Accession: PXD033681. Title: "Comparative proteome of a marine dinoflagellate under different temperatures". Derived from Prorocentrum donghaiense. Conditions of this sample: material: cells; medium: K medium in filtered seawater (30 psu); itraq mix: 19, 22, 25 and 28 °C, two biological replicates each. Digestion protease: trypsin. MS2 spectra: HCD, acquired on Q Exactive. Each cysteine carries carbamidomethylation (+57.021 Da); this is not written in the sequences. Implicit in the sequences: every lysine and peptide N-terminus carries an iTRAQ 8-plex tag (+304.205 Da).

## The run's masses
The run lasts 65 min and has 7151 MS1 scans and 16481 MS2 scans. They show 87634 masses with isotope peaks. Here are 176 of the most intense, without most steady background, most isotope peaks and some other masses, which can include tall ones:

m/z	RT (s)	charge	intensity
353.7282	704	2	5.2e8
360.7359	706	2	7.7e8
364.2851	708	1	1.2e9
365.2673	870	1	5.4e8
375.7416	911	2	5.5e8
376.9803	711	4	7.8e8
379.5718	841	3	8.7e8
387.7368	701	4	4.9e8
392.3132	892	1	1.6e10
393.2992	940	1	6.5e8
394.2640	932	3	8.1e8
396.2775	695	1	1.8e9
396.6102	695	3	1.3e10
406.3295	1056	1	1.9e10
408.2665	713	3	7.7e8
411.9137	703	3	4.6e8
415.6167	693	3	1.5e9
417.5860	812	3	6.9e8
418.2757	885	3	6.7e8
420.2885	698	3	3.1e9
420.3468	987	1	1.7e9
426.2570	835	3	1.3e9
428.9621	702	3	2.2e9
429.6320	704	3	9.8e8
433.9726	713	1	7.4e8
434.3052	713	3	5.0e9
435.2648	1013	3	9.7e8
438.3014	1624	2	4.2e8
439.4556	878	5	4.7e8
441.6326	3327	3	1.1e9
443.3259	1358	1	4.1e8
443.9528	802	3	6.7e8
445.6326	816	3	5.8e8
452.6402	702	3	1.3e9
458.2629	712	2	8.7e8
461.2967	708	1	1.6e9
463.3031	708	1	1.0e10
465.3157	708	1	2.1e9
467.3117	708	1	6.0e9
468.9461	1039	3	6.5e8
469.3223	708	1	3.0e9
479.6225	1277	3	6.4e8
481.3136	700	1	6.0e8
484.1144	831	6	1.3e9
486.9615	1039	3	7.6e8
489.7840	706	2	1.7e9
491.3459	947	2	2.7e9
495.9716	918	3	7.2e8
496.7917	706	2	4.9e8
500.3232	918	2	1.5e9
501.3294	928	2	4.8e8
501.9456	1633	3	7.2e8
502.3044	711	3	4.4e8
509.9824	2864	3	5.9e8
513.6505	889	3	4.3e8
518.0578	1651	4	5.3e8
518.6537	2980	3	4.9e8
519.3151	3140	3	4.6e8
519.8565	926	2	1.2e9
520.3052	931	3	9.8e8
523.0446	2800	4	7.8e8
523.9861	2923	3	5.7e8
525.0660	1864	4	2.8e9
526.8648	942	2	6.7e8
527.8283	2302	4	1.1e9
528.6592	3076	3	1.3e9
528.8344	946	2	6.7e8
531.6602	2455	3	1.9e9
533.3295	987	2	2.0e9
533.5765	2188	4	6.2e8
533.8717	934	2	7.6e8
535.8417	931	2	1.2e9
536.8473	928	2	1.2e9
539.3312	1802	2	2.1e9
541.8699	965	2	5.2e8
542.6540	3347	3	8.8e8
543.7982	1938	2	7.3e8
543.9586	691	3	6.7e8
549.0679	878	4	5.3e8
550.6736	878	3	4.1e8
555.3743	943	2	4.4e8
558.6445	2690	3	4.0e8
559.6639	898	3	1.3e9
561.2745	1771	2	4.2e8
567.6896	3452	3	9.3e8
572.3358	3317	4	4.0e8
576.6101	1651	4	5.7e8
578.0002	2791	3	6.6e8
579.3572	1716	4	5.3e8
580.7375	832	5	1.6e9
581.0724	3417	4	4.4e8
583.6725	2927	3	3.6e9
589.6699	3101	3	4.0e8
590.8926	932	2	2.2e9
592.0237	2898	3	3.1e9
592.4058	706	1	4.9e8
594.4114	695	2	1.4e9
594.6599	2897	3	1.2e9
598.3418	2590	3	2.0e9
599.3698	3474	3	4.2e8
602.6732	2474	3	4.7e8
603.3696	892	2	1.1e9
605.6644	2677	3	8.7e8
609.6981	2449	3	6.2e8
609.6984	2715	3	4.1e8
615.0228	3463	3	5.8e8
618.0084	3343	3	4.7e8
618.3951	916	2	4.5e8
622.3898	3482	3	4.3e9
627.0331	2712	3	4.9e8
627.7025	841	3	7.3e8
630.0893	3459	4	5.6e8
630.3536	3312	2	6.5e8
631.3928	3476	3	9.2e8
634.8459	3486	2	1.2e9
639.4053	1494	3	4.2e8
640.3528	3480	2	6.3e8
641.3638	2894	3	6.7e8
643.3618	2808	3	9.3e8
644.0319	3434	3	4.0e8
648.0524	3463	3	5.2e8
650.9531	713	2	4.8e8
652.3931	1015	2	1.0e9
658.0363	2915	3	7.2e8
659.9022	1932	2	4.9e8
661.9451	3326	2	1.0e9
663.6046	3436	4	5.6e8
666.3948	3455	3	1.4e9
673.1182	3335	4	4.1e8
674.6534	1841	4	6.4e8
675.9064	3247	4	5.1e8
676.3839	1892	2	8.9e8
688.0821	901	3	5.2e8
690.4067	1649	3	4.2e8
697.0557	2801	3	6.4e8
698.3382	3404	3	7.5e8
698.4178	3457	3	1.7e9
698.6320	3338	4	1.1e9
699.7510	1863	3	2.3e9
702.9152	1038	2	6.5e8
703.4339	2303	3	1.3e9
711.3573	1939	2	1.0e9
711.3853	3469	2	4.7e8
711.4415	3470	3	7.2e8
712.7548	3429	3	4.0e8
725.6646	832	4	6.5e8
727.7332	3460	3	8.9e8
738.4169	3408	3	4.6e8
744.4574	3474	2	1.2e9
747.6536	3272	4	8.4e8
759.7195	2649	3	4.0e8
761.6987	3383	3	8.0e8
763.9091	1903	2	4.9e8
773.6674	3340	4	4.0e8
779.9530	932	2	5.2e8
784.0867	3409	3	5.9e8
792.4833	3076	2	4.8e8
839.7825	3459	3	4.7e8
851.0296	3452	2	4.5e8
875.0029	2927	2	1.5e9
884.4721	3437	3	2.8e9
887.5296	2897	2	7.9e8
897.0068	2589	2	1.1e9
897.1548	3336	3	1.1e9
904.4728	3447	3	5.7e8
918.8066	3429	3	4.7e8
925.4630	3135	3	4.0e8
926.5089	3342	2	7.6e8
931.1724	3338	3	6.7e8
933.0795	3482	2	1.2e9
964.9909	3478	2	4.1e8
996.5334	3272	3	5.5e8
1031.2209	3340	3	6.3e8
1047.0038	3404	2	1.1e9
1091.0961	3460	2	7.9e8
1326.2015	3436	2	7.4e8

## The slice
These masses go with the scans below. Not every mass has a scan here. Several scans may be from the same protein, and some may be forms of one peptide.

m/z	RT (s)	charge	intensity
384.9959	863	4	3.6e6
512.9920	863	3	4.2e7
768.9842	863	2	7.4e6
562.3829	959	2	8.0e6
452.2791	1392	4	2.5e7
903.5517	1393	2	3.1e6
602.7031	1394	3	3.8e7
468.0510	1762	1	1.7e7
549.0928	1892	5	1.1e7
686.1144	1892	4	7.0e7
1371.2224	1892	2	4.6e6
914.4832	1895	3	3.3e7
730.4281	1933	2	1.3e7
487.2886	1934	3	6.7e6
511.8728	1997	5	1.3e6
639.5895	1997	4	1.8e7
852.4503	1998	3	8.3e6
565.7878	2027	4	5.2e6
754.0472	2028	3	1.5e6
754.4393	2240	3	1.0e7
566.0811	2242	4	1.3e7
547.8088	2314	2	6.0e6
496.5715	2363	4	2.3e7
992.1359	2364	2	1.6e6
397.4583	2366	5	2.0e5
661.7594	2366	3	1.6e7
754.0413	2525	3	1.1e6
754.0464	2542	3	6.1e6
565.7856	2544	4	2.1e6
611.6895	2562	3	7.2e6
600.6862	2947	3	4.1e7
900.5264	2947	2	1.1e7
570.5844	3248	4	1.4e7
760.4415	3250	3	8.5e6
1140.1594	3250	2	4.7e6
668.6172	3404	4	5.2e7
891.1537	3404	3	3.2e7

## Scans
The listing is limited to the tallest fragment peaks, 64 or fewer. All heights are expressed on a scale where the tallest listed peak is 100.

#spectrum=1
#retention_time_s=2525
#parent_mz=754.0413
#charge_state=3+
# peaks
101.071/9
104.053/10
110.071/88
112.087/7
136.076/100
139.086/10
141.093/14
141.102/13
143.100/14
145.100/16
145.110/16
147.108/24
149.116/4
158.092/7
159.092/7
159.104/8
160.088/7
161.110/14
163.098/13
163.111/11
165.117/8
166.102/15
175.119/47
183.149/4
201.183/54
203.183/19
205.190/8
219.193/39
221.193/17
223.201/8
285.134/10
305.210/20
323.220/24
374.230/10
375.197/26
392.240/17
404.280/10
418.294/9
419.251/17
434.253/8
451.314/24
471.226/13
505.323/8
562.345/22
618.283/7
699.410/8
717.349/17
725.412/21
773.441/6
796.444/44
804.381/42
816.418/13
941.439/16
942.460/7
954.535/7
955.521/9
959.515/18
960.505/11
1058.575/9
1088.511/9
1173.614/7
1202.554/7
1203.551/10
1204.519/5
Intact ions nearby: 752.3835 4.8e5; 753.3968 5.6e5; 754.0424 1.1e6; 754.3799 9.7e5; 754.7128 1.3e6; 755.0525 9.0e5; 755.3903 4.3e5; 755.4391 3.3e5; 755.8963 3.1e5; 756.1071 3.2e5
Peaks accounted for:
| m/z | ion |
|---|---|
| 101.07 | imm Q |
| 110.07 | imm H |
| 112.09 | imm R-17 |
| 136.08 | imm Y |
| 158.09 | y1-17 |
| 175.12 | y1 |
| 285.13 | internal-FH |
| 305.21 | cleaved tag |
| 375.20 | y3 |
| 392.24 | b1 |
| 471.23 | y8^2 |
| 505.32 | b2 |
| 562.35 | b3 |
| 618.28 | y5 |
| 717.35 | y6 |
| 725.41 | b4 |
| 796.44 | b5 |
| 804.38 | y7 |
| 941.44 | y8 |
| 959.52 | b6 |
| 1058.58 | b7 |
| 1088.51 | y9 |
| 1202.55 | y10 |
Peptide call: SLGYAYVNFHSVQDAER
P(correct): 90%
Not ruled out: n/a
Protein: Polyadenylate-binding protein (PCOR1329_LOCUS82339, A0ABN9Y406, Prorocentrum cordatum)

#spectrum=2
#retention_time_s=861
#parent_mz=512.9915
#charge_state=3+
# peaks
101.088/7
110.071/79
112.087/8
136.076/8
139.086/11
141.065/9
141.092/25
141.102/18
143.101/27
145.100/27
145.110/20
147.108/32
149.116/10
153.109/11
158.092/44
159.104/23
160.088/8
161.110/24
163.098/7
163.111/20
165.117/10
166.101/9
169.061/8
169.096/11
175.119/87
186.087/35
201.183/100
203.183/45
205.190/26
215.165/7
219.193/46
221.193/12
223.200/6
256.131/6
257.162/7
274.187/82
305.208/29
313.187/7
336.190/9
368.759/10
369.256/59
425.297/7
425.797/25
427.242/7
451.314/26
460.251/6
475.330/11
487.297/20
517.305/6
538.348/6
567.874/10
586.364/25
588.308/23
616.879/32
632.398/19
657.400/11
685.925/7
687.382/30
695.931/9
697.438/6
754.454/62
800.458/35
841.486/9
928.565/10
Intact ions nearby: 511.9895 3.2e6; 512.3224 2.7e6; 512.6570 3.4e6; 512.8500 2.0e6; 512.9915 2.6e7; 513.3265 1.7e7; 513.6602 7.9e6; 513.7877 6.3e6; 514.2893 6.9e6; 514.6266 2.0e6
Peaks accounted for:
| m/z | ion |
|---|---|
| 112.09 | imm R-17 |
| 158.09 | y1-17 |
| 175.12 | y1 |
| 257.16 | y2-17 |
| 274.19 | y2 |
| 369.26 | b1^2 |
| 425.80 | b2^2 |
| 460.25 | y4 |
| 475.33 | b3^2 |
| 567.87 | b5^2 |
| 588.31 | y5 |
| 632.40 | b6^2 |
| 687.38 | y6 |
| 800.46 | y7 |
Peptide call: KLVQGEVR
P(correct): 95%
Not ruled out: n/a
Protein: Uncharacterized protein (PCOR1329_LOCUS30016, A0ABN9SJ92, Prorocentrum cordatum)

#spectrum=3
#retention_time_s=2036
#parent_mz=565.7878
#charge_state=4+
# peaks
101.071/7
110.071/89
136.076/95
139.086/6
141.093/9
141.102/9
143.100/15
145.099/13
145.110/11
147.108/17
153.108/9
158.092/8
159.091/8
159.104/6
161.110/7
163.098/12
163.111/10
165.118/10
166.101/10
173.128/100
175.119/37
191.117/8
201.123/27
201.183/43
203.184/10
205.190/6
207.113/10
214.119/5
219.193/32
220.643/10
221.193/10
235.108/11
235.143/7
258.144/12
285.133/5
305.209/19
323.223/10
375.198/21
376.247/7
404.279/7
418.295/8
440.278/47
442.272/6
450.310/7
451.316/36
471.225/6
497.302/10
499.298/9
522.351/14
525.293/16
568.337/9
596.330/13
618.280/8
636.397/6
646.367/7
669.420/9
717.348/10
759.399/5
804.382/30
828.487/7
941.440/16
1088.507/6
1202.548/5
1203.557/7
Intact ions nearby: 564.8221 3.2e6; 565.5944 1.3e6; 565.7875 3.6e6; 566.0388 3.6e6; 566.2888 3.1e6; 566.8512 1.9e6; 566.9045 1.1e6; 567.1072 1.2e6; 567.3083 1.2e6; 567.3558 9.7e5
Same neutral mass as scan 1, at another charge, but 8 min earlier. Recurring here: that scan's y3, y5, y6, y7, y8, y8^2, y9 and y10.
Peaks accounted for:
| m/z | ion |
|---|---|
| 101.07 | imm Q |
| 110.07 | imm H |
| 136.08 | imm Y |
| 158.09 | y1-17 |
| 175.12 | y1 |
| 305.21 | cleaved tag |
| 375.20 | y3 |
| 471.23 | y8^2 |
| 618.28 | y5 |
| 717.35 | y6 |
| 804.38 | y7 |
| 941.44 | y8 |
| 1088.51 | y9 |
| 1202.55 | y10 |
| 1203.56 | y10 isotope |
Peptide call: SLGYAYVNFHSVQDAER
P(correct): 98%
Not ruled out: n/a
Protein: Polyadenylate-binding protein (PCOR1329_LOCUS82339, A0ABN9Y406, Prorocentrum cordatum)

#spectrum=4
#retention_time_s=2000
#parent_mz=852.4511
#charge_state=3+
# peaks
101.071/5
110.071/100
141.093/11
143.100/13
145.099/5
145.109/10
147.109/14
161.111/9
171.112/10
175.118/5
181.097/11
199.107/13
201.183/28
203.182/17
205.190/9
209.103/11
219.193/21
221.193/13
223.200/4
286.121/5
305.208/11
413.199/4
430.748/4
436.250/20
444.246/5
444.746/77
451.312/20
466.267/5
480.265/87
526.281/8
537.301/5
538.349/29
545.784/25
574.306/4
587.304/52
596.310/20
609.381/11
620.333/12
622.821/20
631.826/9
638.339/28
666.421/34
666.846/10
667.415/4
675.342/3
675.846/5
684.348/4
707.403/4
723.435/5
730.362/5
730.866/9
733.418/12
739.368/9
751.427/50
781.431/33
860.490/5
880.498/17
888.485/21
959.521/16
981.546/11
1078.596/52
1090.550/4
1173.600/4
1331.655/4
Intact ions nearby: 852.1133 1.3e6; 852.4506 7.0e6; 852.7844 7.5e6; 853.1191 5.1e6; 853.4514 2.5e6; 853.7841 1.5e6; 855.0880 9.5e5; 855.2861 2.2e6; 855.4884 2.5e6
Peaks accounted for:
| m/z | ion |
|---|---|
| 101.07 | imm Q |
| 110.07 | imm H |
| 171.11 | internal-PT-28 |
| 181.10 | internal-PT-18 |
| 199.11 | internal-PT |
| 209.10 | internal-HA |
| 305.21 | cleaved tag |
| 413.20 | internal-PTVD |
| 436.25 | b1 |
| 444.75 | b5^2 |
| 451.31 | y1 |
| 480.27 | b6^2 |
| 537.30 | b2 |
| 538.35 | y2 |
| 545.78 | b7^2 |
| 587.30 | b8-18^2 |
| 596.31 | b8^2 |
| 609.38 | y3 |
| 620.33 | b3-18 |
| 622.82 | b9-18^2 |
| 631.83 | b9^2 |
| 638.34 | b3 |
| 675.34 | b10^2 |
| 675.85 | b10^2 isotope |
| 723.44 | a4 |
| 730.36 | b11-18^2 |
| 730.87 | b11-18^2 isotope |
| 733.42 | b4-18 |
| 739.37 | b11^2 |
| 751.43 | b4 |
| 781.43 | y5 |
| 860.49 | a5 |
| 880.50 | y6 |
| 888.49 | b5 |
| 959.52 | b6 |
| 981.55 | y7 |
| 1078.60 | y8 |
| 1173.60 | b8-18 |
| 1331.66 | b10-18 |
Peptide call: MTTIHAMTASQPTVDGASK
P(correct): 99%
Not ruled out: n/a
Protein: Glyceraldehyde-3-phosphate dehydrogenase (GAPDH, T2B2L6, Prorocentrum donghaiense)

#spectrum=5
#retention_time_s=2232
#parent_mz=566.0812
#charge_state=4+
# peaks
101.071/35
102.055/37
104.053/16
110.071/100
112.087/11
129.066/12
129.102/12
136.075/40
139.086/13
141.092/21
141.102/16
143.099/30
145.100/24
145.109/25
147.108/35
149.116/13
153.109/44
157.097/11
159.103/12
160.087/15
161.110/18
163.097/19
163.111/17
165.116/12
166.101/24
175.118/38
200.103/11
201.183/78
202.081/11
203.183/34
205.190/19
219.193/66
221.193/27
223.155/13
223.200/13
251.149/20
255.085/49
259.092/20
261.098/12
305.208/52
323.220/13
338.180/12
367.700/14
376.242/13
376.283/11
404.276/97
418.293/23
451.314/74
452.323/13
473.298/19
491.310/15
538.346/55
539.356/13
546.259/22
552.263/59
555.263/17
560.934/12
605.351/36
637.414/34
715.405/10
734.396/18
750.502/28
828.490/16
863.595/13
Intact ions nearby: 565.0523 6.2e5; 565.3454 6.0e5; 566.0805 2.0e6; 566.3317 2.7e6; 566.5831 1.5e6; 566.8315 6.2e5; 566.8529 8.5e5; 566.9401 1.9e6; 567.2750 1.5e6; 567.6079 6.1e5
Peaks accounted for:
| m/z | ion |
|---|---|
| 101.07 | imm Q |
| 102.06 | imm E |
| 110.07 | imm H |
| 305.21 | cleaved tag |
| 338.18 | internal-TVH |
| 376.28 | a1 |
| 404.28 | b1 |
| 451.31 | y1 |
| 473.30 | b2-18 |
| 491.31 | b2 |
| 538.35 | y2 |
| 605.35 | b3 |
| 637.41 | y3 |
| 734.40 | b4 |
| 750.50 | y4 |
Peptide call: VSNEQAQTVHLLVSK
P(correct): 99%
Not ruled out: n/a
Protein: VPS10 domain-containing protein (PCOR1329_LOCUS70052, A0ABN9WW13, Prorocentrum cordatum)

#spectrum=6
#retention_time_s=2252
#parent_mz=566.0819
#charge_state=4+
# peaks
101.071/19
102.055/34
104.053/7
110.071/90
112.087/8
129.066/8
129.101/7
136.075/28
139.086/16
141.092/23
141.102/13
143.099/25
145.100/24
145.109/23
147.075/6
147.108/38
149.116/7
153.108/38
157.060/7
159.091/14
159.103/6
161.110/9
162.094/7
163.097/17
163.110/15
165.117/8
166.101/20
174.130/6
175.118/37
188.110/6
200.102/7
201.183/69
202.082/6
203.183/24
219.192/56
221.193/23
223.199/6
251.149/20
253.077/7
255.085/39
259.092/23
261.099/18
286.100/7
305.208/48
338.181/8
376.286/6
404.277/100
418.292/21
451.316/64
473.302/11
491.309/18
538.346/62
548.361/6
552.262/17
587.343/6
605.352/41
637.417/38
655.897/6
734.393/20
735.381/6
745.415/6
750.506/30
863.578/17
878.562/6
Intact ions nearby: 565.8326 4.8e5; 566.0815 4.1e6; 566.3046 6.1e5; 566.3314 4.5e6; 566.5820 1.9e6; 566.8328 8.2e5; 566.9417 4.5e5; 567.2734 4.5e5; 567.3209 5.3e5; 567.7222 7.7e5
Same precursor as scan 5 and at about the same time. Shared peaks include that scan's b1, b2, b3, b4, y1, y2, y3 and y4.
Peaks accounted for:
| m/z | ion |
|---|---|
| 101.07 | imm Q |
| 102.06 | imm E |
| 110.07 | imm H |
| 305.21 | cleaved tag |
| 338.18 | internal-TVH |
| 376.29 | a1 |
| 404.28 | b1 |
| 451.32 | y1 |
| 473.30 | b2-18 |
| 491.31 | b2 |
| 538.35 | y2 |
| 587.34 | b3-18 |
| 605.35 | b3 |
| 637.42 | y3 |
| 655.90 | y9-18^2 |
| 734.39 | b4 |
| 750.51 | y4 |
| 863.58 | y5 |
Peptide call: VSNEQAQTVHLLVSK
P(correct): 99%
Not ruled out: n/a
Protein: VPS10 domain-containing protein (PCOR1329_LOCUS70052, A0ABN9WW13, Prorocentrum cordatum)

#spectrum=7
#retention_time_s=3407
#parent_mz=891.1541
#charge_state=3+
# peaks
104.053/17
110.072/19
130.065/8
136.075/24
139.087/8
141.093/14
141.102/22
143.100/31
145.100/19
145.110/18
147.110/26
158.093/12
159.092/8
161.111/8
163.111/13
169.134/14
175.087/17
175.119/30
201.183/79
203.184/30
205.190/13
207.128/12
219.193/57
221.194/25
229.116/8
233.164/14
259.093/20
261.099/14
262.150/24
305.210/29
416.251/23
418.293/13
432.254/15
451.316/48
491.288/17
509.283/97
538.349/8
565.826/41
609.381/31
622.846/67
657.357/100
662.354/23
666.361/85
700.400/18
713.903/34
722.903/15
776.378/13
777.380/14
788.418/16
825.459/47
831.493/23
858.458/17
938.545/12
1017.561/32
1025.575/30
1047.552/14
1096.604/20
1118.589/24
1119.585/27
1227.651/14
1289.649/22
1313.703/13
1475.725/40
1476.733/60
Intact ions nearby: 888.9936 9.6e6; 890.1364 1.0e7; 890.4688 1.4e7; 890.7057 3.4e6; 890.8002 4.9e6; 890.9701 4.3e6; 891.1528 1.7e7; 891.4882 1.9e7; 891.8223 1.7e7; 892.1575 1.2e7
Peaks accounted for:
| m/z | ion |
|---|---|
| 104.05 | imm M |
| 229.12 | internal-DL |
| 305.21 | cleaved tag |
| 416.25 | b5^2 |
| 451.32 | y1 |
| 509.28 | b7^2 |
| 565.83 | b8^2 |
| 609.38 | y3 |
| 622.85 | b9^2 |
| 657.36 | b10-18^2 |
| 662.35 | y10-17^2 |
| 666.36 | b10^2 |
| 713.90 | b11-18^2 |
| 722.90 | b11^2 |
| 788.42 | b12^2 |
| 825.46 | y5 |
| 831.49 | b5 |
| 858.46 | b14-18^2 |
| 938.55 | y6 |
| 1017.56 | b7 |
| 1025.58 | y7 |
| 1096.60 | y8 |
| 1227.65 | y9 |
| 1313.70 | b10-18 |
Peptide call: RGVVDADLNSIMASISEGTK
P(correct): 99%
Not ruled out: n/a
Protein: fructose-bisphosphatase (PCOR1329_LOCUS48427, A0ABN9UGV3, Prorocentrum cordatum)

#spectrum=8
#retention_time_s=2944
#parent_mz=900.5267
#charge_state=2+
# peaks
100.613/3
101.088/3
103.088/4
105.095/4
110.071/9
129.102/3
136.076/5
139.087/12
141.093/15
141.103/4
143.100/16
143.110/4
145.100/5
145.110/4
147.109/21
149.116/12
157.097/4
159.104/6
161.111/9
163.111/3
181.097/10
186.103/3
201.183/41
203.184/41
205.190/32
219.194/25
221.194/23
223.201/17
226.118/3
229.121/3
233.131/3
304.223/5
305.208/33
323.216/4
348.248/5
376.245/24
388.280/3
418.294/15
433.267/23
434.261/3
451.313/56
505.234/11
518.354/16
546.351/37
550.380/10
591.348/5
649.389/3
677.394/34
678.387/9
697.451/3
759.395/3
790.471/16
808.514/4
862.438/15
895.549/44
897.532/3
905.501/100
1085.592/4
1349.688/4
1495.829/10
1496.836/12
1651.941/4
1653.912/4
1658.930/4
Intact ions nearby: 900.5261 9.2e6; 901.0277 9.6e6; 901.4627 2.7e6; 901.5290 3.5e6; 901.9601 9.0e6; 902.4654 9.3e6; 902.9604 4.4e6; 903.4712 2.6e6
Peaks accounted for:
| m/z | ion |
|---|---|
| 305.21 | cleaved tag |
| 348.25 | a1 |
| 376.25 | b1 |
| 433.27 | b2 |
| 451.31 | y1 |
| 518.35 | a3 |
| 546.35 | b3 |
| 550.38 | y2 |
| 677.39 | b4 |
| 697.45 | y3 |
| 790.47 | b5 |
| 895.55 | y5 |
| 905.50 | b6 |
| 1085.59 | b8-18 |
Peptide call: AGIMLDPTFVK
P(correct): 99%
Not ruled out: n/a
Protein: Glyceraldehyde-3-phosphate dehydrogenase (GAPDH, T2B2L6, Prorocentrum donghaiense)

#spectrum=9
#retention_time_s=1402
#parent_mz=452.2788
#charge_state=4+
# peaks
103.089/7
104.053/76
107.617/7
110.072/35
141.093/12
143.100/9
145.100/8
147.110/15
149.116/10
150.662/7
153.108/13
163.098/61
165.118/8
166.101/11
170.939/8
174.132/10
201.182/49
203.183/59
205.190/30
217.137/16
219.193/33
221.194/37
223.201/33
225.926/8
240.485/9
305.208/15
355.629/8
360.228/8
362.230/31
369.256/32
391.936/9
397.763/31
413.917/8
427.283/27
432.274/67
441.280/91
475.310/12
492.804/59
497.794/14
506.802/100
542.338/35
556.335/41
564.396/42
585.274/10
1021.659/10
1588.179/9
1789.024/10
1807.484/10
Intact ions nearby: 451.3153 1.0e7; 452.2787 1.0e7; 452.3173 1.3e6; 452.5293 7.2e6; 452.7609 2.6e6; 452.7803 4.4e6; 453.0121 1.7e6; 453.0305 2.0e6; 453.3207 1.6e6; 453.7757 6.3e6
Peaks accounted for:
| m/z | ion |
|---|---|
| 104.05 | imm M |
| 305.21 | cleaved tag |
| 369.26 | b1^2 |
| 397.76 | b2^2 |
| 432.27 | b3-18^2 |
| 441.28 | b3^2 |
| 497.79 | b4-18^2 |
| 506.80 | b4^2 |
| 556.34 | b5^2 |
| 564.40 | y2 |
Peptide call: KGSMVMIK
P(correct): 90%
Not ruled out: n/a
Protein: Translation initiation factor 5A C-terminal domain-containing protein (PCOR1329_LOCUS1381, A0ABN9PDB6, Prorocentrum cordatum)

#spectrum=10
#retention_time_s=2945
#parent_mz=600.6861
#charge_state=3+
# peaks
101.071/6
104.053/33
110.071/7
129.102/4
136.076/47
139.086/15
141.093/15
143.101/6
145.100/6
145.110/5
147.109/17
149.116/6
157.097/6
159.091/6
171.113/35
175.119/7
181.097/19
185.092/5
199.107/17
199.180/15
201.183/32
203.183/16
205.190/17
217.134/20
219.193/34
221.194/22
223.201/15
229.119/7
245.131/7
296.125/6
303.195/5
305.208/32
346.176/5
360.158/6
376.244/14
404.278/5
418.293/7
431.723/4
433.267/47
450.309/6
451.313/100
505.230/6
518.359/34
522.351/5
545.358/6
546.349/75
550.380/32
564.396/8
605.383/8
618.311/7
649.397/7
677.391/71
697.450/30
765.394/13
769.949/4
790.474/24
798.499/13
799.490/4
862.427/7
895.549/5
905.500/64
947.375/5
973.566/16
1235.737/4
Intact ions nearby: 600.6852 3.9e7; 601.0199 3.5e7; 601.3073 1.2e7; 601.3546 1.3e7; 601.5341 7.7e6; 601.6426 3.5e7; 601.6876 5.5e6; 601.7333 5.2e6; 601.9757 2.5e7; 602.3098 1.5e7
Same neutral mass as scan 8, in a different charge state and at about the same time. The peaks in common include scan 8's b3, b4, b5, b6, y1, y2, y3 and y5.
Peaks accounted for:
| m/z | ion |
|---|---|
| 104.05 | imm M |
| 171.11 | internal-GI |
| 181.10 | internal-PT-18 |
| 199.11 | internal-PT |
| 217.13 | internal-IM-28 |
| 229.12 | internal-LD |
| 245.13 | internal-IM |
| 305.21 | cleaved tag |
| 346.18 | internal-PTF |
| 360.16 | internal-MLD |
| 376.24 | b1 |
| 433.27 | b2 |
| 451.31 | y1 |
| 518.36 | a3 |
| 546.35 | b3 |
| 550.38 | y2 |
| 649.40 | a4 |
| 677.39 | b4 |
| 697.45 | y3 |
| 790.47 | b5 |
| 798.50 | y4 |
| 895.55 | y5 |
| 905.50 | b6 |
Peptide call: AGIMLDPTFVK
P(correct): 99%
Not ruled out: n/a
Protein: Glyceraldehyde-3-phosphate dehydrogenase (GAPDH, T2B2L6, Prorocentrum donghaiense)

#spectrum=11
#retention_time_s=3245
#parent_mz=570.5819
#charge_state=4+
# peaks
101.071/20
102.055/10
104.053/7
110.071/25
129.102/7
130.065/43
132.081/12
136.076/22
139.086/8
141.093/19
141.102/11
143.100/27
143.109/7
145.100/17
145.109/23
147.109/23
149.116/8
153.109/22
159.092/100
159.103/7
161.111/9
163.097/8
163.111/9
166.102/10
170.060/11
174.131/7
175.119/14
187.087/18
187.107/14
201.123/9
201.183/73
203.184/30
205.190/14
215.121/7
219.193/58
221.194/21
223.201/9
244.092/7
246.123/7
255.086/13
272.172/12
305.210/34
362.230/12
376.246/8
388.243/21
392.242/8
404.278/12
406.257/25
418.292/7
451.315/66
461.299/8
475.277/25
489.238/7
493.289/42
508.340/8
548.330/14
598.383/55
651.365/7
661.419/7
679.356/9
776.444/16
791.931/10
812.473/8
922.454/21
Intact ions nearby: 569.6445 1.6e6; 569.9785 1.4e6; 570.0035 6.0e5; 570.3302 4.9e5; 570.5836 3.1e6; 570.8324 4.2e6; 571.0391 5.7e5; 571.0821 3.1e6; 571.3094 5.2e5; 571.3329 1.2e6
Peaks accounted for:
| m/z | ion |
|---|---|
| 101.07 | imm Q |
| 159.09 | imm W |
| 305.21 | cleaved tag |
| 406.26 | b1 |
| 451.32 | y1 |
| 475.28 | b2-18 |
| 493.29 | b2 |
| 598.38 | y2 |
| 651.37 | a3 |
| 776.44 | internal-DLKD |
| 791.93 | b8^2 |
| 812.47 | y4 |
| 922.45 | b5 |
Peptide call: TSWQDLKDVFK
P(correct): 99%
Not ruled out: n/a
Protein: RRM domain-containing protein (PCOR1329_LOCUS54417, A0ABN9V4B6, Prorocentrum cordatum)

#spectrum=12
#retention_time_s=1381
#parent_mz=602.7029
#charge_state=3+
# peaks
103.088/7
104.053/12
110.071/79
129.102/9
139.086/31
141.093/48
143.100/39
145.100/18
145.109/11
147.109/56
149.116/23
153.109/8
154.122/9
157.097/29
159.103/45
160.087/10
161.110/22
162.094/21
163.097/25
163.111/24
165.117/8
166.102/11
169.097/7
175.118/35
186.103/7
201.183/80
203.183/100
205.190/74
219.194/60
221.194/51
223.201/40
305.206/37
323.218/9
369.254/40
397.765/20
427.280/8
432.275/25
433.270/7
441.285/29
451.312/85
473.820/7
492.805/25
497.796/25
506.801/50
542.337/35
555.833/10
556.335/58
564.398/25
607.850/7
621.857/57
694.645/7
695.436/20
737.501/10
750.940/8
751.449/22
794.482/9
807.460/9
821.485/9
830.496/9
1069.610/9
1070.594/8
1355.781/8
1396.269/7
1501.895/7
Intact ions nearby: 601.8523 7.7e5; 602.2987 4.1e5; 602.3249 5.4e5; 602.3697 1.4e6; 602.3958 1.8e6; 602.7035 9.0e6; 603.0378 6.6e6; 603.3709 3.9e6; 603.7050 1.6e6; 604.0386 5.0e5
Same neutral mass as scan 9, in a different charge state and at about the same time. Shared peaks include scan 9's b1^2, b2^2, b3^2, b4^2, b5^2 and y2.
Peaks accounted for:
| m/z | ion |
|---|---|
| 104.05 | imm M |
| 305.21 | cleaved tag |
| 369.25 | b1^2 |
| 397.77 | b2^2 |
| 432.28 | b3-18^2 |
| 441.29 | b3^2 |
| 451.31 | y1 |
| 497.80 | b4-18^2 |
| 506.80 | b4^2 |
| 556.34 | b5^2 |
| 564.40 | y2 |
| 621.86 | b6^2 |
| 695.44 | y3 |
| 737.50 | b1 |
| 1069.61 | y7 |
| 1355.78 | b7 |
Peptide call: KGSMVMIK
P(correct): 90%
Not ruled out: n/a
Protein: Translation initiation factor 5A C-terminal domain-containing protein (PCOR1329_LOCUS1381, A0ABN9PDB6, Prorocentrum cordatum)

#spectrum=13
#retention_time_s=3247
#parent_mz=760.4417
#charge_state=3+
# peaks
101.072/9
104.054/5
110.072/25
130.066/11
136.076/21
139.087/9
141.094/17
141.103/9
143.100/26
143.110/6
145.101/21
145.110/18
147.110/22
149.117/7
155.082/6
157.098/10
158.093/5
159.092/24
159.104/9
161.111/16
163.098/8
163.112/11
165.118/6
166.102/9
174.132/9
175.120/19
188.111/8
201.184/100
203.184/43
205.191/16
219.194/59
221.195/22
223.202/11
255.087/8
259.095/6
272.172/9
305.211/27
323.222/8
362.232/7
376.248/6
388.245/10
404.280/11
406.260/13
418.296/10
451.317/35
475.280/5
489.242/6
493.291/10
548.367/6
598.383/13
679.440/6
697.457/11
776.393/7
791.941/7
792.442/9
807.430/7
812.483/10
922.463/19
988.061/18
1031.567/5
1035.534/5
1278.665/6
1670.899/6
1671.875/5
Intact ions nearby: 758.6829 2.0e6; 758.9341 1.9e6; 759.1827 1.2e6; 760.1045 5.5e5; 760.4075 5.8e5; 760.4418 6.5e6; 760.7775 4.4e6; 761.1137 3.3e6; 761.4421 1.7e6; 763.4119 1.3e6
Same neutral mass as scan 11, at another charge and at about the same time. The peaks in common include that scan's b1, b2, b5, b8^2, y1, y2 and y4.
Peaks accounted for:
| m/z | ion |
|---|---|
| 101.07 | imm Q |
| 159.09 | imm W |
| 305.21 | cleaved tag |
| 406.26 | b1 |
| 451.32 | y1 |
| 475.28 | b2-18 |
| 493.29 | b2 |
| 598.38 | y2 |
| 679.44 | y6^2 |
| 697.46 | y3 |
| 791.94 | b8^2 |
| 792.44 | b8^2 isotope |
| 807.43 | b4 |
| 812.48 | y4 |
| 922.46 | b5 |
| 1035.53 | b6 |
Peptide call: TSWQDLKDVFK
P(correct): 99%
Not ruled out: n/a
Protein: RRM domain-containing protein (PCOR1329_LOCUS54417, A0ABN9V4B6, Prorocentrum cordatum)

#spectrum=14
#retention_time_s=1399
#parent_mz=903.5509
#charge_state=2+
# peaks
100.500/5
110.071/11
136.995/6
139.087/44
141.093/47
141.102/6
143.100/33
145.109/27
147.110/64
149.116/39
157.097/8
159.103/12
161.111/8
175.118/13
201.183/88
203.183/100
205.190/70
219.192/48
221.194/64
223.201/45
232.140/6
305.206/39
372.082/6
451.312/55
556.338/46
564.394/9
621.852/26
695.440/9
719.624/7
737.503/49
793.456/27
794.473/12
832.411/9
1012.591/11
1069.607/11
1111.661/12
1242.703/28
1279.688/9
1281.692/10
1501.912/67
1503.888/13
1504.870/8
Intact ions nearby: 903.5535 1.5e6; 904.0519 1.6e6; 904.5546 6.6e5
The same neutral mass as scan 12, in a different charge state and at about the same time. The peaks in common include scan 12's b1, b5^2, b6^2, y1, y2, y3 and y7.
Peaks accounted for:
| m/z | ion |
|---|---|
| 305.21 | cleaved tag |
| 451.31 | y1 |
| 556.34 | b5^2 |
| 564.39 | y2 |
| 621.85 | b6^2 |
| 695.44 | y3 |
| 737.50 | b1 |
| 1012.59 | b4 |
| 1069.61 | y7 |
| 1111.66 | b5 |
| 1242.70 | b6 |
Peptide call: KGSMVMIK
P(correct): 90%
Not ruled out: n/a
Protein: Translation initiation factor 5A C-terminal domain-containing protein (PCOR1329_LOCUS1381, A0ABN9PDB6, Prorocentrum cordatum)

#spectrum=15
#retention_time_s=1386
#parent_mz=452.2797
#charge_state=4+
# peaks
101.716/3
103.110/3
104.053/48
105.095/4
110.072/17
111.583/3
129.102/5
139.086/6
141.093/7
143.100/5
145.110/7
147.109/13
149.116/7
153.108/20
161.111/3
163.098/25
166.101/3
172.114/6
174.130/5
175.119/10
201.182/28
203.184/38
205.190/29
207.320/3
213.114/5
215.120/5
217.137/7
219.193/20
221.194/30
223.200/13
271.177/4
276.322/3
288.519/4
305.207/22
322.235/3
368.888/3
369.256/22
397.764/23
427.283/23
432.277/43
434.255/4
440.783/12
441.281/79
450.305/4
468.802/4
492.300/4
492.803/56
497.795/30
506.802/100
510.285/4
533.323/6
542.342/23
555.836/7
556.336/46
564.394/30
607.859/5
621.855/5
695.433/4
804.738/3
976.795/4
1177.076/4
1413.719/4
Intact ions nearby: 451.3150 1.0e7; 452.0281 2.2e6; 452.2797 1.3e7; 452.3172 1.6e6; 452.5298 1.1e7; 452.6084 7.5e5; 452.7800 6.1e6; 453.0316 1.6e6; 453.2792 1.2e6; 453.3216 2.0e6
Same neutral mass as scan 14, in a different charge state and at about the same time. Recurring here: that scan's b5^2, b6^2, y2 and y3.
Peaks accounted for:
| m/z | ion |
|---|---|
| 104.05 | imm M |
| 305.21 | cleaved tag |
| 369.26 | b1^2 |
| 397.76 | b2^2 |
| 432.28 | b3-18^2 |
| 441.28 | b3^2 |
| 497.80 | b4-18^2 |
| 506.80 | b4^2 |
| 556.34 | b5^2 |
| 564.39 | y2 |
| 621.86 | b6^2 |
| 695.43 | y3 |
Peptide call: KGSMVMIK
P(correct): 90%
Not ruled out: n/a
Protein: Translation initiation factor 5A C-terminal domain-containing protein (PCOR1329_LOCUS1381, A0ABN9PDB6, Prorocentrum cordatum)

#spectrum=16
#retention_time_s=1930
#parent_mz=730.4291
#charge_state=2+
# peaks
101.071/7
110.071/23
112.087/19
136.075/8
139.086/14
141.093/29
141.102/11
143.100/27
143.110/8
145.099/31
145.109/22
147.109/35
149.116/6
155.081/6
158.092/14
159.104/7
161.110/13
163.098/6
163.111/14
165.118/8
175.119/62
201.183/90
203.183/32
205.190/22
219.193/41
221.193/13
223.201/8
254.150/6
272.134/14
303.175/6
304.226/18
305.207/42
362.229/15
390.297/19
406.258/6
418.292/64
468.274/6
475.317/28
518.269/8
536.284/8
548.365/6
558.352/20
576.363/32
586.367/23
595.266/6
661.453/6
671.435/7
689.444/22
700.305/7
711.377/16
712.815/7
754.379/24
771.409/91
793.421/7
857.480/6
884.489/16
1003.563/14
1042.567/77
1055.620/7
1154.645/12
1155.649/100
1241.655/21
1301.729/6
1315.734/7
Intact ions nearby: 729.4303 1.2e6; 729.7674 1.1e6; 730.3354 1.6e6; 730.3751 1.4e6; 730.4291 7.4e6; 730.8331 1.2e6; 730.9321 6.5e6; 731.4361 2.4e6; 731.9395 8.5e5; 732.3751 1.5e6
Peaks accounted for:
| m/z | ion |
|---|---|
| 101.07 | imm Q |
| 112.09 | imm R-17 |
| 158.09 | y1-17 |
| 175.12 | y1 |
| 254.15 | internal-PGV |
| 303.18 | y2 |
| 390.30 | a1 |
| 418.29 | b1 |
| 475.32 | b2 |
| 518.27 | y5 |
| 548.37 | a3 |
| 558.35 | b3-18 |
| 576.36 | b3 |
| 661.45 | a4 |
| 671.44 | b4-18 |
| 689.44 | b4 |
| 754.38 | y8-17 |
| 771.41 | y8 |
| 884.49 | y9 |
| 1042.57 | y11 |
Peptide call: LGTIPGVGGTQR
P(correct): 90%
Not ruled out: n/a
Protein: Enoyl-CoA hydratase (PCOR1329_LOCUS27885, A0ABN9SC49, Prorocentrum cordatum)

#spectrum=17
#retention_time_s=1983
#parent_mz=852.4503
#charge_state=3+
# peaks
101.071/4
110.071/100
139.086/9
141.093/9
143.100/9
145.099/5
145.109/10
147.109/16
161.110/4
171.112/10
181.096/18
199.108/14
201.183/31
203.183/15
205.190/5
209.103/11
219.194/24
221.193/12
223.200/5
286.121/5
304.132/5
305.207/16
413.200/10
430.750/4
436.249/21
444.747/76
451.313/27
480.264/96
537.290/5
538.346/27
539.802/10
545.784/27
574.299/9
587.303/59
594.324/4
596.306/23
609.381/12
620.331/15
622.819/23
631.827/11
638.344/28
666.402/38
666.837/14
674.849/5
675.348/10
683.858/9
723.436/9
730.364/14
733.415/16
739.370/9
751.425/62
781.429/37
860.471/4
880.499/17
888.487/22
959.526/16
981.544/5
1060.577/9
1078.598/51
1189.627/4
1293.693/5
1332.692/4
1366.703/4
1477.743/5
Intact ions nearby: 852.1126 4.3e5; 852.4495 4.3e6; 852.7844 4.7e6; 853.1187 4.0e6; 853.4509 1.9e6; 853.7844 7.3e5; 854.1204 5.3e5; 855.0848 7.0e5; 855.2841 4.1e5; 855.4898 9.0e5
Same precursor as scan 4 and at about the same time. Recurring here: scan 4's b11^2, y1, y2, y3, y5, y6, y7 and y8.
Peaks accounted for:
| m/z | ion |
|---|---|
| 101.07 | imm Q |
| 110.07 | imm H |
| 171.11 | internal-PT-28 |
| 181.10 | internal-PT-18 |
| 199.11 | internal-PT |
| 209.10 | internal-HA |
| 286.12 | internal-AMT-18 |
| 304.13 | internal-AMT |
| 413.20 | internal-PTVD |
| 436.25 | b1 |
| 444.75 | b5^2 |
| 451.31 | y1 |
| 480.26 | b6^2 |
| 538.35 | y2 |
| 539.80 | y8^2 |
| 545.78 | b7^2 |
| 587.30 | b8-18^2 |
| 596.31 | b8^2 |
| 609.38 | y3 |
| 620.33 | b3-18 |
| 622.82 | b9-18^2 |
| 631.83 | b9^2 |
| 638.34 | b3 |
| 666.40 | y4 |
| 675.35 | b10^2 |
| 723.44 | a4 |
| 730.36 | b11-18^2 |
| 733.42 | b4-18 |
| 739.37 | b11^2 |
| 751.43 | b4 |
| 781.43 | y5 |
| 880.50 | y6 |
| 888.49 | b5 |
| 959.53 | b6 |
| 981.54 | y7 |
| 1060.58 | y8-18 |
| 1078.60 | y8 |
| 1189.63 | y9-17 |
| 1293.69 | y10 |
| 1477.74 | b11 |
Peptide call: MTTIHAMTASQPTVDGASK
P(correct): 99%
Not ruled out: n/a
Protein: Glyceraldehyde-3-phosphate dehydrogenase (GAPDH, T2B2L6, Prorocentrum donghaiense)

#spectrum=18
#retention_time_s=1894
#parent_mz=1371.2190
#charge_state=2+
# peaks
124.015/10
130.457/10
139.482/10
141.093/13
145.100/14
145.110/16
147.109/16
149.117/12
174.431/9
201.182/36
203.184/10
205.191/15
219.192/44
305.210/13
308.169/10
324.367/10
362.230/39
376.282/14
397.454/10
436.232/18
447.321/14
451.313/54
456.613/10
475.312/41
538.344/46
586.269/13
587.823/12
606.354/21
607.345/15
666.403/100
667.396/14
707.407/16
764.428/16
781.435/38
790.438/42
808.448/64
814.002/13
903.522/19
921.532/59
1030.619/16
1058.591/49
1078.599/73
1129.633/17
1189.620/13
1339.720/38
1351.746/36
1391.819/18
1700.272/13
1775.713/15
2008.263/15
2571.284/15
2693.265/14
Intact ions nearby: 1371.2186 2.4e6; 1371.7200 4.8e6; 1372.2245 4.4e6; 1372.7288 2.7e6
Relative to scan 4, the neutral mass is about 186.09 Da heavier. Shared peaks include that scan's y1, y2, y5 and y8.
Peaks accounted for:
| m/z | ion |
|---|---|
| 305.21 | cleaved tag |
| 362.23 | b1 |
| 447.32 | a2 |
| 451.31 | y1 |
| 475.31 | b2 |
| 538.34 | y2 |
| 606.35 | b3 |
| 666.40 | y4 |
| 707.41 | b4 |
| 781.44 | y5 |
| 790.44 | b5-18 |
| 808.45 | b5 |
| 903.52 | b6-18 |
| 921.53 | b6 |
| 1058.59 | b7 |
| 1078.60 | y8 |
| 1129.63 | b8 |
| 1189.62 | y9-17 |
Peptide call: GLMTTIHAM[Oxidation]TASQPTVDGASK
P(correct): 99%
Not ruled out: n/a
Protein: Glyceraldehyde-3-phosphate dehydrogenase (GAPDH, T2B2L6, Prorocentrum donghaiense)

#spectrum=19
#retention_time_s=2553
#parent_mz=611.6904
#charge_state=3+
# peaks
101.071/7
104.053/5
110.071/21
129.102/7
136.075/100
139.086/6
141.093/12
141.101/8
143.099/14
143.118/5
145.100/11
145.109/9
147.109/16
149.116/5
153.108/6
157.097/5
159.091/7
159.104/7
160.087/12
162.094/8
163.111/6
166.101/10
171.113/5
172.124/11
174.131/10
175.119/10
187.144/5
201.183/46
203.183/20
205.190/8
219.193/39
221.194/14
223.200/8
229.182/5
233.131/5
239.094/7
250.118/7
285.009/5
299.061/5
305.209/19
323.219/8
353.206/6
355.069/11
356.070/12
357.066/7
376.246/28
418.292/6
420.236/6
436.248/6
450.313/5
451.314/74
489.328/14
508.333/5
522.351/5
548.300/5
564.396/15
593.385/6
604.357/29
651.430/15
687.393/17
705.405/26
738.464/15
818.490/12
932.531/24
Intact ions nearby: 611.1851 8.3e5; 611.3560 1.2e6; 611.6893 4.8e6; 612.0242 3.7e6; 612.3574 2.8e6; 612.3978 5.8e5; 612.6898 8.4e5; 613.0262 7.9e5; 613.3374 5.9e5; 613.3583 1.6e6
Peaks accounted for:
| m/z | ion |
|---|---|
| 136.08 | imm Y |
| 305.21 | cleaved tag |
| 376.25 | b1 |
| 451.31 | y1 |
| 489.33 | b2 |
| 564.40 | y2 |
| 604.36 | b3 |
| 651.43 | y3 |
| 687.39 | b4-18 |
| 705.41 | b4 |
| 738.46 | y4 |
| 818.49 | b5 |
| 932.53 | b6 |
Peptide call: ALDTLNYSSIK
P(correct): 99%
Not ruled out: n/a
Protein: Polyadenylate-binding protein (PCOR1329_LOCUS82339, A0ABN9Y406, Prorocentrum cordatum)

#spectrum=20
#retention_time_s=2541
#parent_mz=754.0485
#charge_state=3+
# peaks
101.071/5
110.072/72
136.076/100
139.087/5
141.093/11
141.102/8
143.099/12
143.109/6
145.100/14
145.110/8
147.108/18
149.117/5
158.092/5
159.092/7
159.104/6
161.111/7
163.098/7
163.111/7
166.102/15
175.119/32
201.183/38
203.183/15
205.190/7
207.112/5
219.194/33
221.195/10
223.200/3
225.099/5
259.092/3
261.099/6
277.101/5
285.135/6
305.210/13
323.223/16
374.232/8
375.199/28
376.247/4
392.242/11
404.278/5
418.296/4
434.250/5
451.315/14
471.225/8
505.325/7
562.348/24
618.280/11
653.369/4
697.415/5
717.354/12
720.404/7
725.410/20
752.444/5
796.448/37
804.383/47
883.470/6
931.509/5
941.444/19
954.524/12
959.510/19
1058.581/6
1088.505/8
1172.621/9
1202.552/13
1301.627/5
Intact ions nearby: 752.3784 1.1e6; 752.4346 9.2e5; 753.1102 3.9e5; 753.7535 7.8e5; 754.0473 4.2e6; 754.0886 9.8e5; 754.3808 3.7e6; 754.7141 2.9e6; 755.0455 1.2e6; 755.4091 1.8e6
Same neutral mass as scan 3, in a different charge state, but 8 min later. Shared peaks include that scan's y3, y5, y6, y7, y8, y8^2, y9 and y10.
Peaks accounted for:
| m/z | ion |
|---|---|
| 101.07 | imm Q |
| 110.07 | imm H |
| 136.08 | imm Y |
| 158.09 | y1-17 |
| 175.12 | y1 |
| 225.10 | internal-HS |
| 285.14 | internal-FH |
| 305.21 | cleaved tag |
| 375.20 | y3 |
| 392.24 | b1 |
| 471.23 | y8^2 |
| 505.33 | b2 |
| 562.35 | b3 |
| 618.28 | y5 |
| 697.42 | a4 |
| 717.35 | y6 |
| 725.41 | b4 |
| 796.45 | b5 |
| 804.38 | y7 |
| 941.44 | y8 |
| 959.51 | b6 |
| 1058.58 | b7 |
| 1088.51 | y9 |
| 1172.62 | b8 |
| 1202.55 | y10 |
| 1301.63 | y11 |
Peptide call: SLGYAYVNFHSVQDAER
P(correct): 99%
Not ruled out: n/a
Protein: Polyadenylate-binding protein (PCOR1329_LOCUS82339, A0ABN9Y406, Prorocentrum cordatum)

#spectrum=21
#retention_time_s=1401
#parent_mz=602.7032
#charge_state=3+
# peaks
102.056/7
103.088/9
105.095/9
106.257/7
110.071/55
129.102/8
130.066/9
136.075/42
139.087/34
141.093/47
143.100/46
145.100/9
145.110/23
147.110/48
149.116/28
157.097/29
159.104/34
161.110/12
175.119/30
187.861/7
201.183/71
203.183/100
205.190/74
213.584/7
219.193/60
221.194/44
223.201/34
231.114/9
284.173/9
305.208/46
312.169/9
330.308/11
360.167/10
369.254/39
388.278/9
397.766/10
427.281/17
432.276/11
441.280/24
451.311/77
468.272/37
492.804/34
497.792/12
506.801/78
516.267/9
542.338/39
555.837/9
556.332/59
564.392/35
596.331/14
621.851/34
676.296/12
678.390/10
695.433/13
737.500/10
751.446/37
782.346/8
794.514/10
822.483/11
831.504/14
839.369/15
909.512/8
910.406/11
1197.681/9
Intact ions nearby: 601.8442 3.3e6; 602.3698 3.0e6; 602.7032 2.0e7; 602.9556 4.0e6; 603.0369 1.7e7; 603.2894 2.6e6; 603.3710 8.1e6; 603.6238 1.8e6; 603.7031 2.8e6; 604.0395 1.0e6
The same neutral mass as scan 14, at another charge and at about the same time. The peaks in common include that scan's b1, b5^2, b6^2, y1, y2 and y3.
Peaks accounted for:
| m/z | ion |
|---|---|
| 305.21 | cleaved tag |
| 369.25 | b1^2 |
| 397.77 | b2^2 |
| 432.28 | b3-18^2 |
| 441.28 | b3^2 |
| 451.31 | y1 |
| 497.79 | b4-18^2 |
| 506.80 | b4^2 |
| 556.33 | b5^2 |
| 564.39 | y2 |
| 621.85 | b6^2 |
| 678.39 | b7^2 |
| 695.43 | y3 |
| 737.50 | b1 |
| 794.51 | b2 |
Peptide call: KGSMVMIK
P(correct): 90%
Not ruled out: n/a
Protein: Translation initiation factor 5A C-terminal domain-containing protein (PCOR1329_LOCUS1381, A0ABN9PDB6, Prorocentrum cordatum)

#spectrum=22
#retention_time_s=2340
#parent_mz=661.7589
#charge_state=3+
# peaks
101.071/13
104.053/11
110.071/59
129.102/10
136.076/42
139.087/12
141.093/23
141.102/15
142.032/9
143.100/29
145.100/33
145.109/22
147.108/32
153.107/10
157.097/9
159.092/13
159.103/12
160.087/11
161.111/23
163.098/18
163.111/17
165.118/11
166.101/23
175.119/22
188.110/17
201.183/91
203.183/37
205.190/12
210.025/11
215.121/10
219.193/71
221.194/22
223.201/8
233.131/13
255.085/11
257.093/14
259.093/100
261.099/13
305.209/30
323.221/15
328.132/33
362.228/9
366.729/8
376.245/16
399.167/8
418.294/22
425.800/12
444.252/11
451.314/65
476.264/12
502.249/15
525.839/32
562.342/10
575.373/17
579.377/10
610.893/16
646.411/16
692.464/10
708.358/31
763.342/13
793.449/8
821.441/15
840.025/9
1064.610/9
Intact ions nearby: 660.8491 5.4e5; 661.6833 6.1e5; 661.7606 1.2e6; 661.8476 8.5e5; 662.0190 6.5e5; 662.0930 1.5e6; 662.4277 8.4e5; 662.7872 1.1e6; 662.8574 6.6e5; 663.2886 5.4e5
Peaks accounted for:
| m/z | ion |
|---|---|
| 101.07 | imm Q |
| 305.21 | cleaved tag |
| 418.29 | b1 |
| 425.80 | b2^2 |
| 451.31 | y1 |
| 525.84 | b4^2 |
| 562.34 | y2-17 |
| 575.37 | b5^2 |
| 579.38 | y2 |
| 610.89 | b6^2 |
| 646.41 | b7^2 |
| 692.46 | y3 |
Peptide call: LKAEVAALQK
P(correct): 95%
Not ruled out: n/a
Protein: Uncharacterized protein (PCOR1329_LOCUS68259, A0ABN9WKM9, Prorocentrum cordatum)

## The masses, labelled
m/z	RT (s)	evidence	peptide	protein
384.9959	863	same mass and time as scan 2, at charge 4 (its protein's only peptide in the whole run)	KLVQGEVR	Uncharacterized protein (A0ABN9SJ92) (rests on one peptide)
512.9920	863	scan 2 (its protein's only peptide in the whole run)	KLVQGEVR	Uncharacterized protein (A0ABN9SJ92) (rests on one peptide)
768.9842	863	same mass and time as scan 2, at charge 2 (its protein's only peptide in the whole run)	KLVQGEVR	Uncharacterized protein (A0ABN9SJ92) (rests on one peptide)
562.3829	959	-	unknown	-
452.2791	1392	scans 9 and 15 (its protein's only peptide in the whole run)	KGSMVMIK	Translation initiation factor 5A C-terminal domain-containing protein (A0ABN9PDB6) (rests on one peptide)
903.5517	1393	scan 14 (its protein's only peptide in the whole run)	KGSMVMIK	Translation initiation factor 5A C-terminal domain-containing protein (A0ABN9PDB6) (rests on one peptide)
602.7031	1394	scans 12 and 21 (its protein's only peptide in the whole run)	KGSMVMIK	Translation initiation factor 5A C-terminal domain-containing protein (A0ABN9PDB6) (rests on one peptide)
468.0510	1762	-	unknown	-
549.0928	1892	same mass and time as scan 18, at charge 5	GLMTTIHAM[Oxidation]TASQPTVDGASK	GAPDH
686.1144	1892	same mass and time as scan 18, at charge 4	GLMTTIHAM[Oxidation]TASQPTVDGASK	GAPDH
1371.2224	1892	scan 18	GLMTTIHAM[Oxidation]TASQPTVDGASK	GAPDH
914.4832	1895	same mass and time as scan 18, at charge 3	GLMTTIHAM[Oxidation]TASQPTVDGASK	GAPDH
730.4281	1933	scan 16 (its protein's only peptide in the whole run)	LGTIPGVGGTQR	Enoyl-CoA hydratase (A0ABN9SC49) (rests on one peptide)
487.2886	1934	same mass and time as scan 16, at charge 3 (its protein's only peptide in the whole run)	LGTIPGVGGTQR	Enoyl-CoA hydratase (A0ABN9SC49) (rests on one peptide)
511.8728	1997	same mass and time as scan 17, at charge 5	MTTIHAMTASQPTVDGASK	GAPDH
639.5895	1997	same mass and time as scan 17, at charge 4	MTTIHAMTASQPTVDGASK	GAPDH
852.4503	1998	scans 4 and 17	MTTIHAMTASQPTVDGASK	GAPDH
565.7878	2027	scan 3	SLGYAYVNFHSVQDAER	Polyadenylate-binding protein (A0ABN9Y406)
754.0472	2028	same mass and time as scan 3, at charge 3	SLGYAYVNFHSVQDAER	Polyadenylate-binding protein (A0ABN9Y406)
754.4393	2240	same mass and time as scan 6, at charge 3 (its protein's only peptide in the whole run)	VSNEQAQTVHLLVSK	VPS10 domain-containing protein (A0ABN9WW13) (rests on one peptide)
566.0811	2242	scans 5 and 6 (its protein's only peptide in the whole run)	VSNEQAQTVHLLVSK	VPS10 domain-containing protein (A0ABN9WW13) (rests on one peptide)
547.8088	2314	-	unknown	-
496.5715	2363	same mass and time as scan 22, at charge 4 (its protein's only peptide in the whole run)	LKAEVAALQK	Uncharacterized protein (A0ABN9WKM9) (rests on one peptide)
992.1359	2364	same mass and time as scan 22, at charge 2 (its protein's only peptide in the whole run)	LKAEVAALQK	Uncharacterized protein (A0ABN9WKM9) (rests on one peptide)
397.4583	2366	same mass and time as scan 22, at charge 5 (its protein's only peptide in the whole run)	LKAEVAALQK	Uncharacterized protein (A0ABN9WKM9) (rests on one peptide)
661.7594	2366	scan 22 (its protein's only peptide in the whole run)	LKAEVAALQK	Uncharacterized protein (A0ABN9WKM9) (rests on one peptide)
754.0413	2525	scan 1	SLGYAYVNFHSVQDAER	Polyadenylate-binding protein (A0ABN9Y406)
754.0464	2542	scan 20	SLGYAYVNFHSVQDAER	Polyadenylate-binding protein (A0ABN9Y406)
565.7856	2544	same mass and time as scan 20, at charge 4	SLGYAYVNFHSVQDAER	Polyadenylate-binding protein (A0ABN9Y406)
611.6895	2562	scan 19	ALDTLNYSSIK	Polyadenylate-binding protein (A0ABN9Y406)
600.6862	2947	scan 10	AGIMLDPTFVK	GAPDH
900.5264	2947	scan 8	AGIMLDPTFVK	GAPDH
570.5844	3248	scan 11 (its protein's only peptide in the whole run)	TSWQDLKDVFK	RRM domain-containing protein (A0ABN9V4B6) (rests on one peptide)
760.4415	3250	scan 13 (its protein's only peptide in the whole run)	TSWQDLKDVFK	RRM domain-containing protein (A0ABN9V4B6) (rests on one peptide)
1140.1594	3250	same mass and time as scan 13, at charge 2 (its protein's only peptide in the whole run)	TSWQDLKDVFK	RRM domain-containing protein (A0ABN9V4B6) (rests on one peptide)
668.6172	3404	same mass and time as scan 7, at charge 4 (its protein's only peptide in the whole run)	RGVVDADLNSIMASISEGTK	fructose-bisphosphatase (A0ABN9UGV3) (rests on one peptide)
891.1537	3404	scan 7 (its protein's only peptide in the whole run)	RGVVDADLNSIMASISEGTK	fructose-bisphosphatase (A0ABN9UGV3) (rests on one peptide)

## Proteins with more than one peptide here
- Scans 1, 3, 19 and 20: 2 peptides of Polyadenylate-binding protein (PCOR1329_LOCUS82339, A0ABN9Y406, Prorocentrum cordatum). These scans cover residues 26-53 of its 616 residues.
- Scans 4, 8, 10, 17 and 18: 3 peptides of Glyceraldehyde-3-phosphate dehydrogenase (GAPDH, T2B2L6, Prorocentrum donghaiense). These scans cover residues 153-173 and 279-289 of its 317 residues.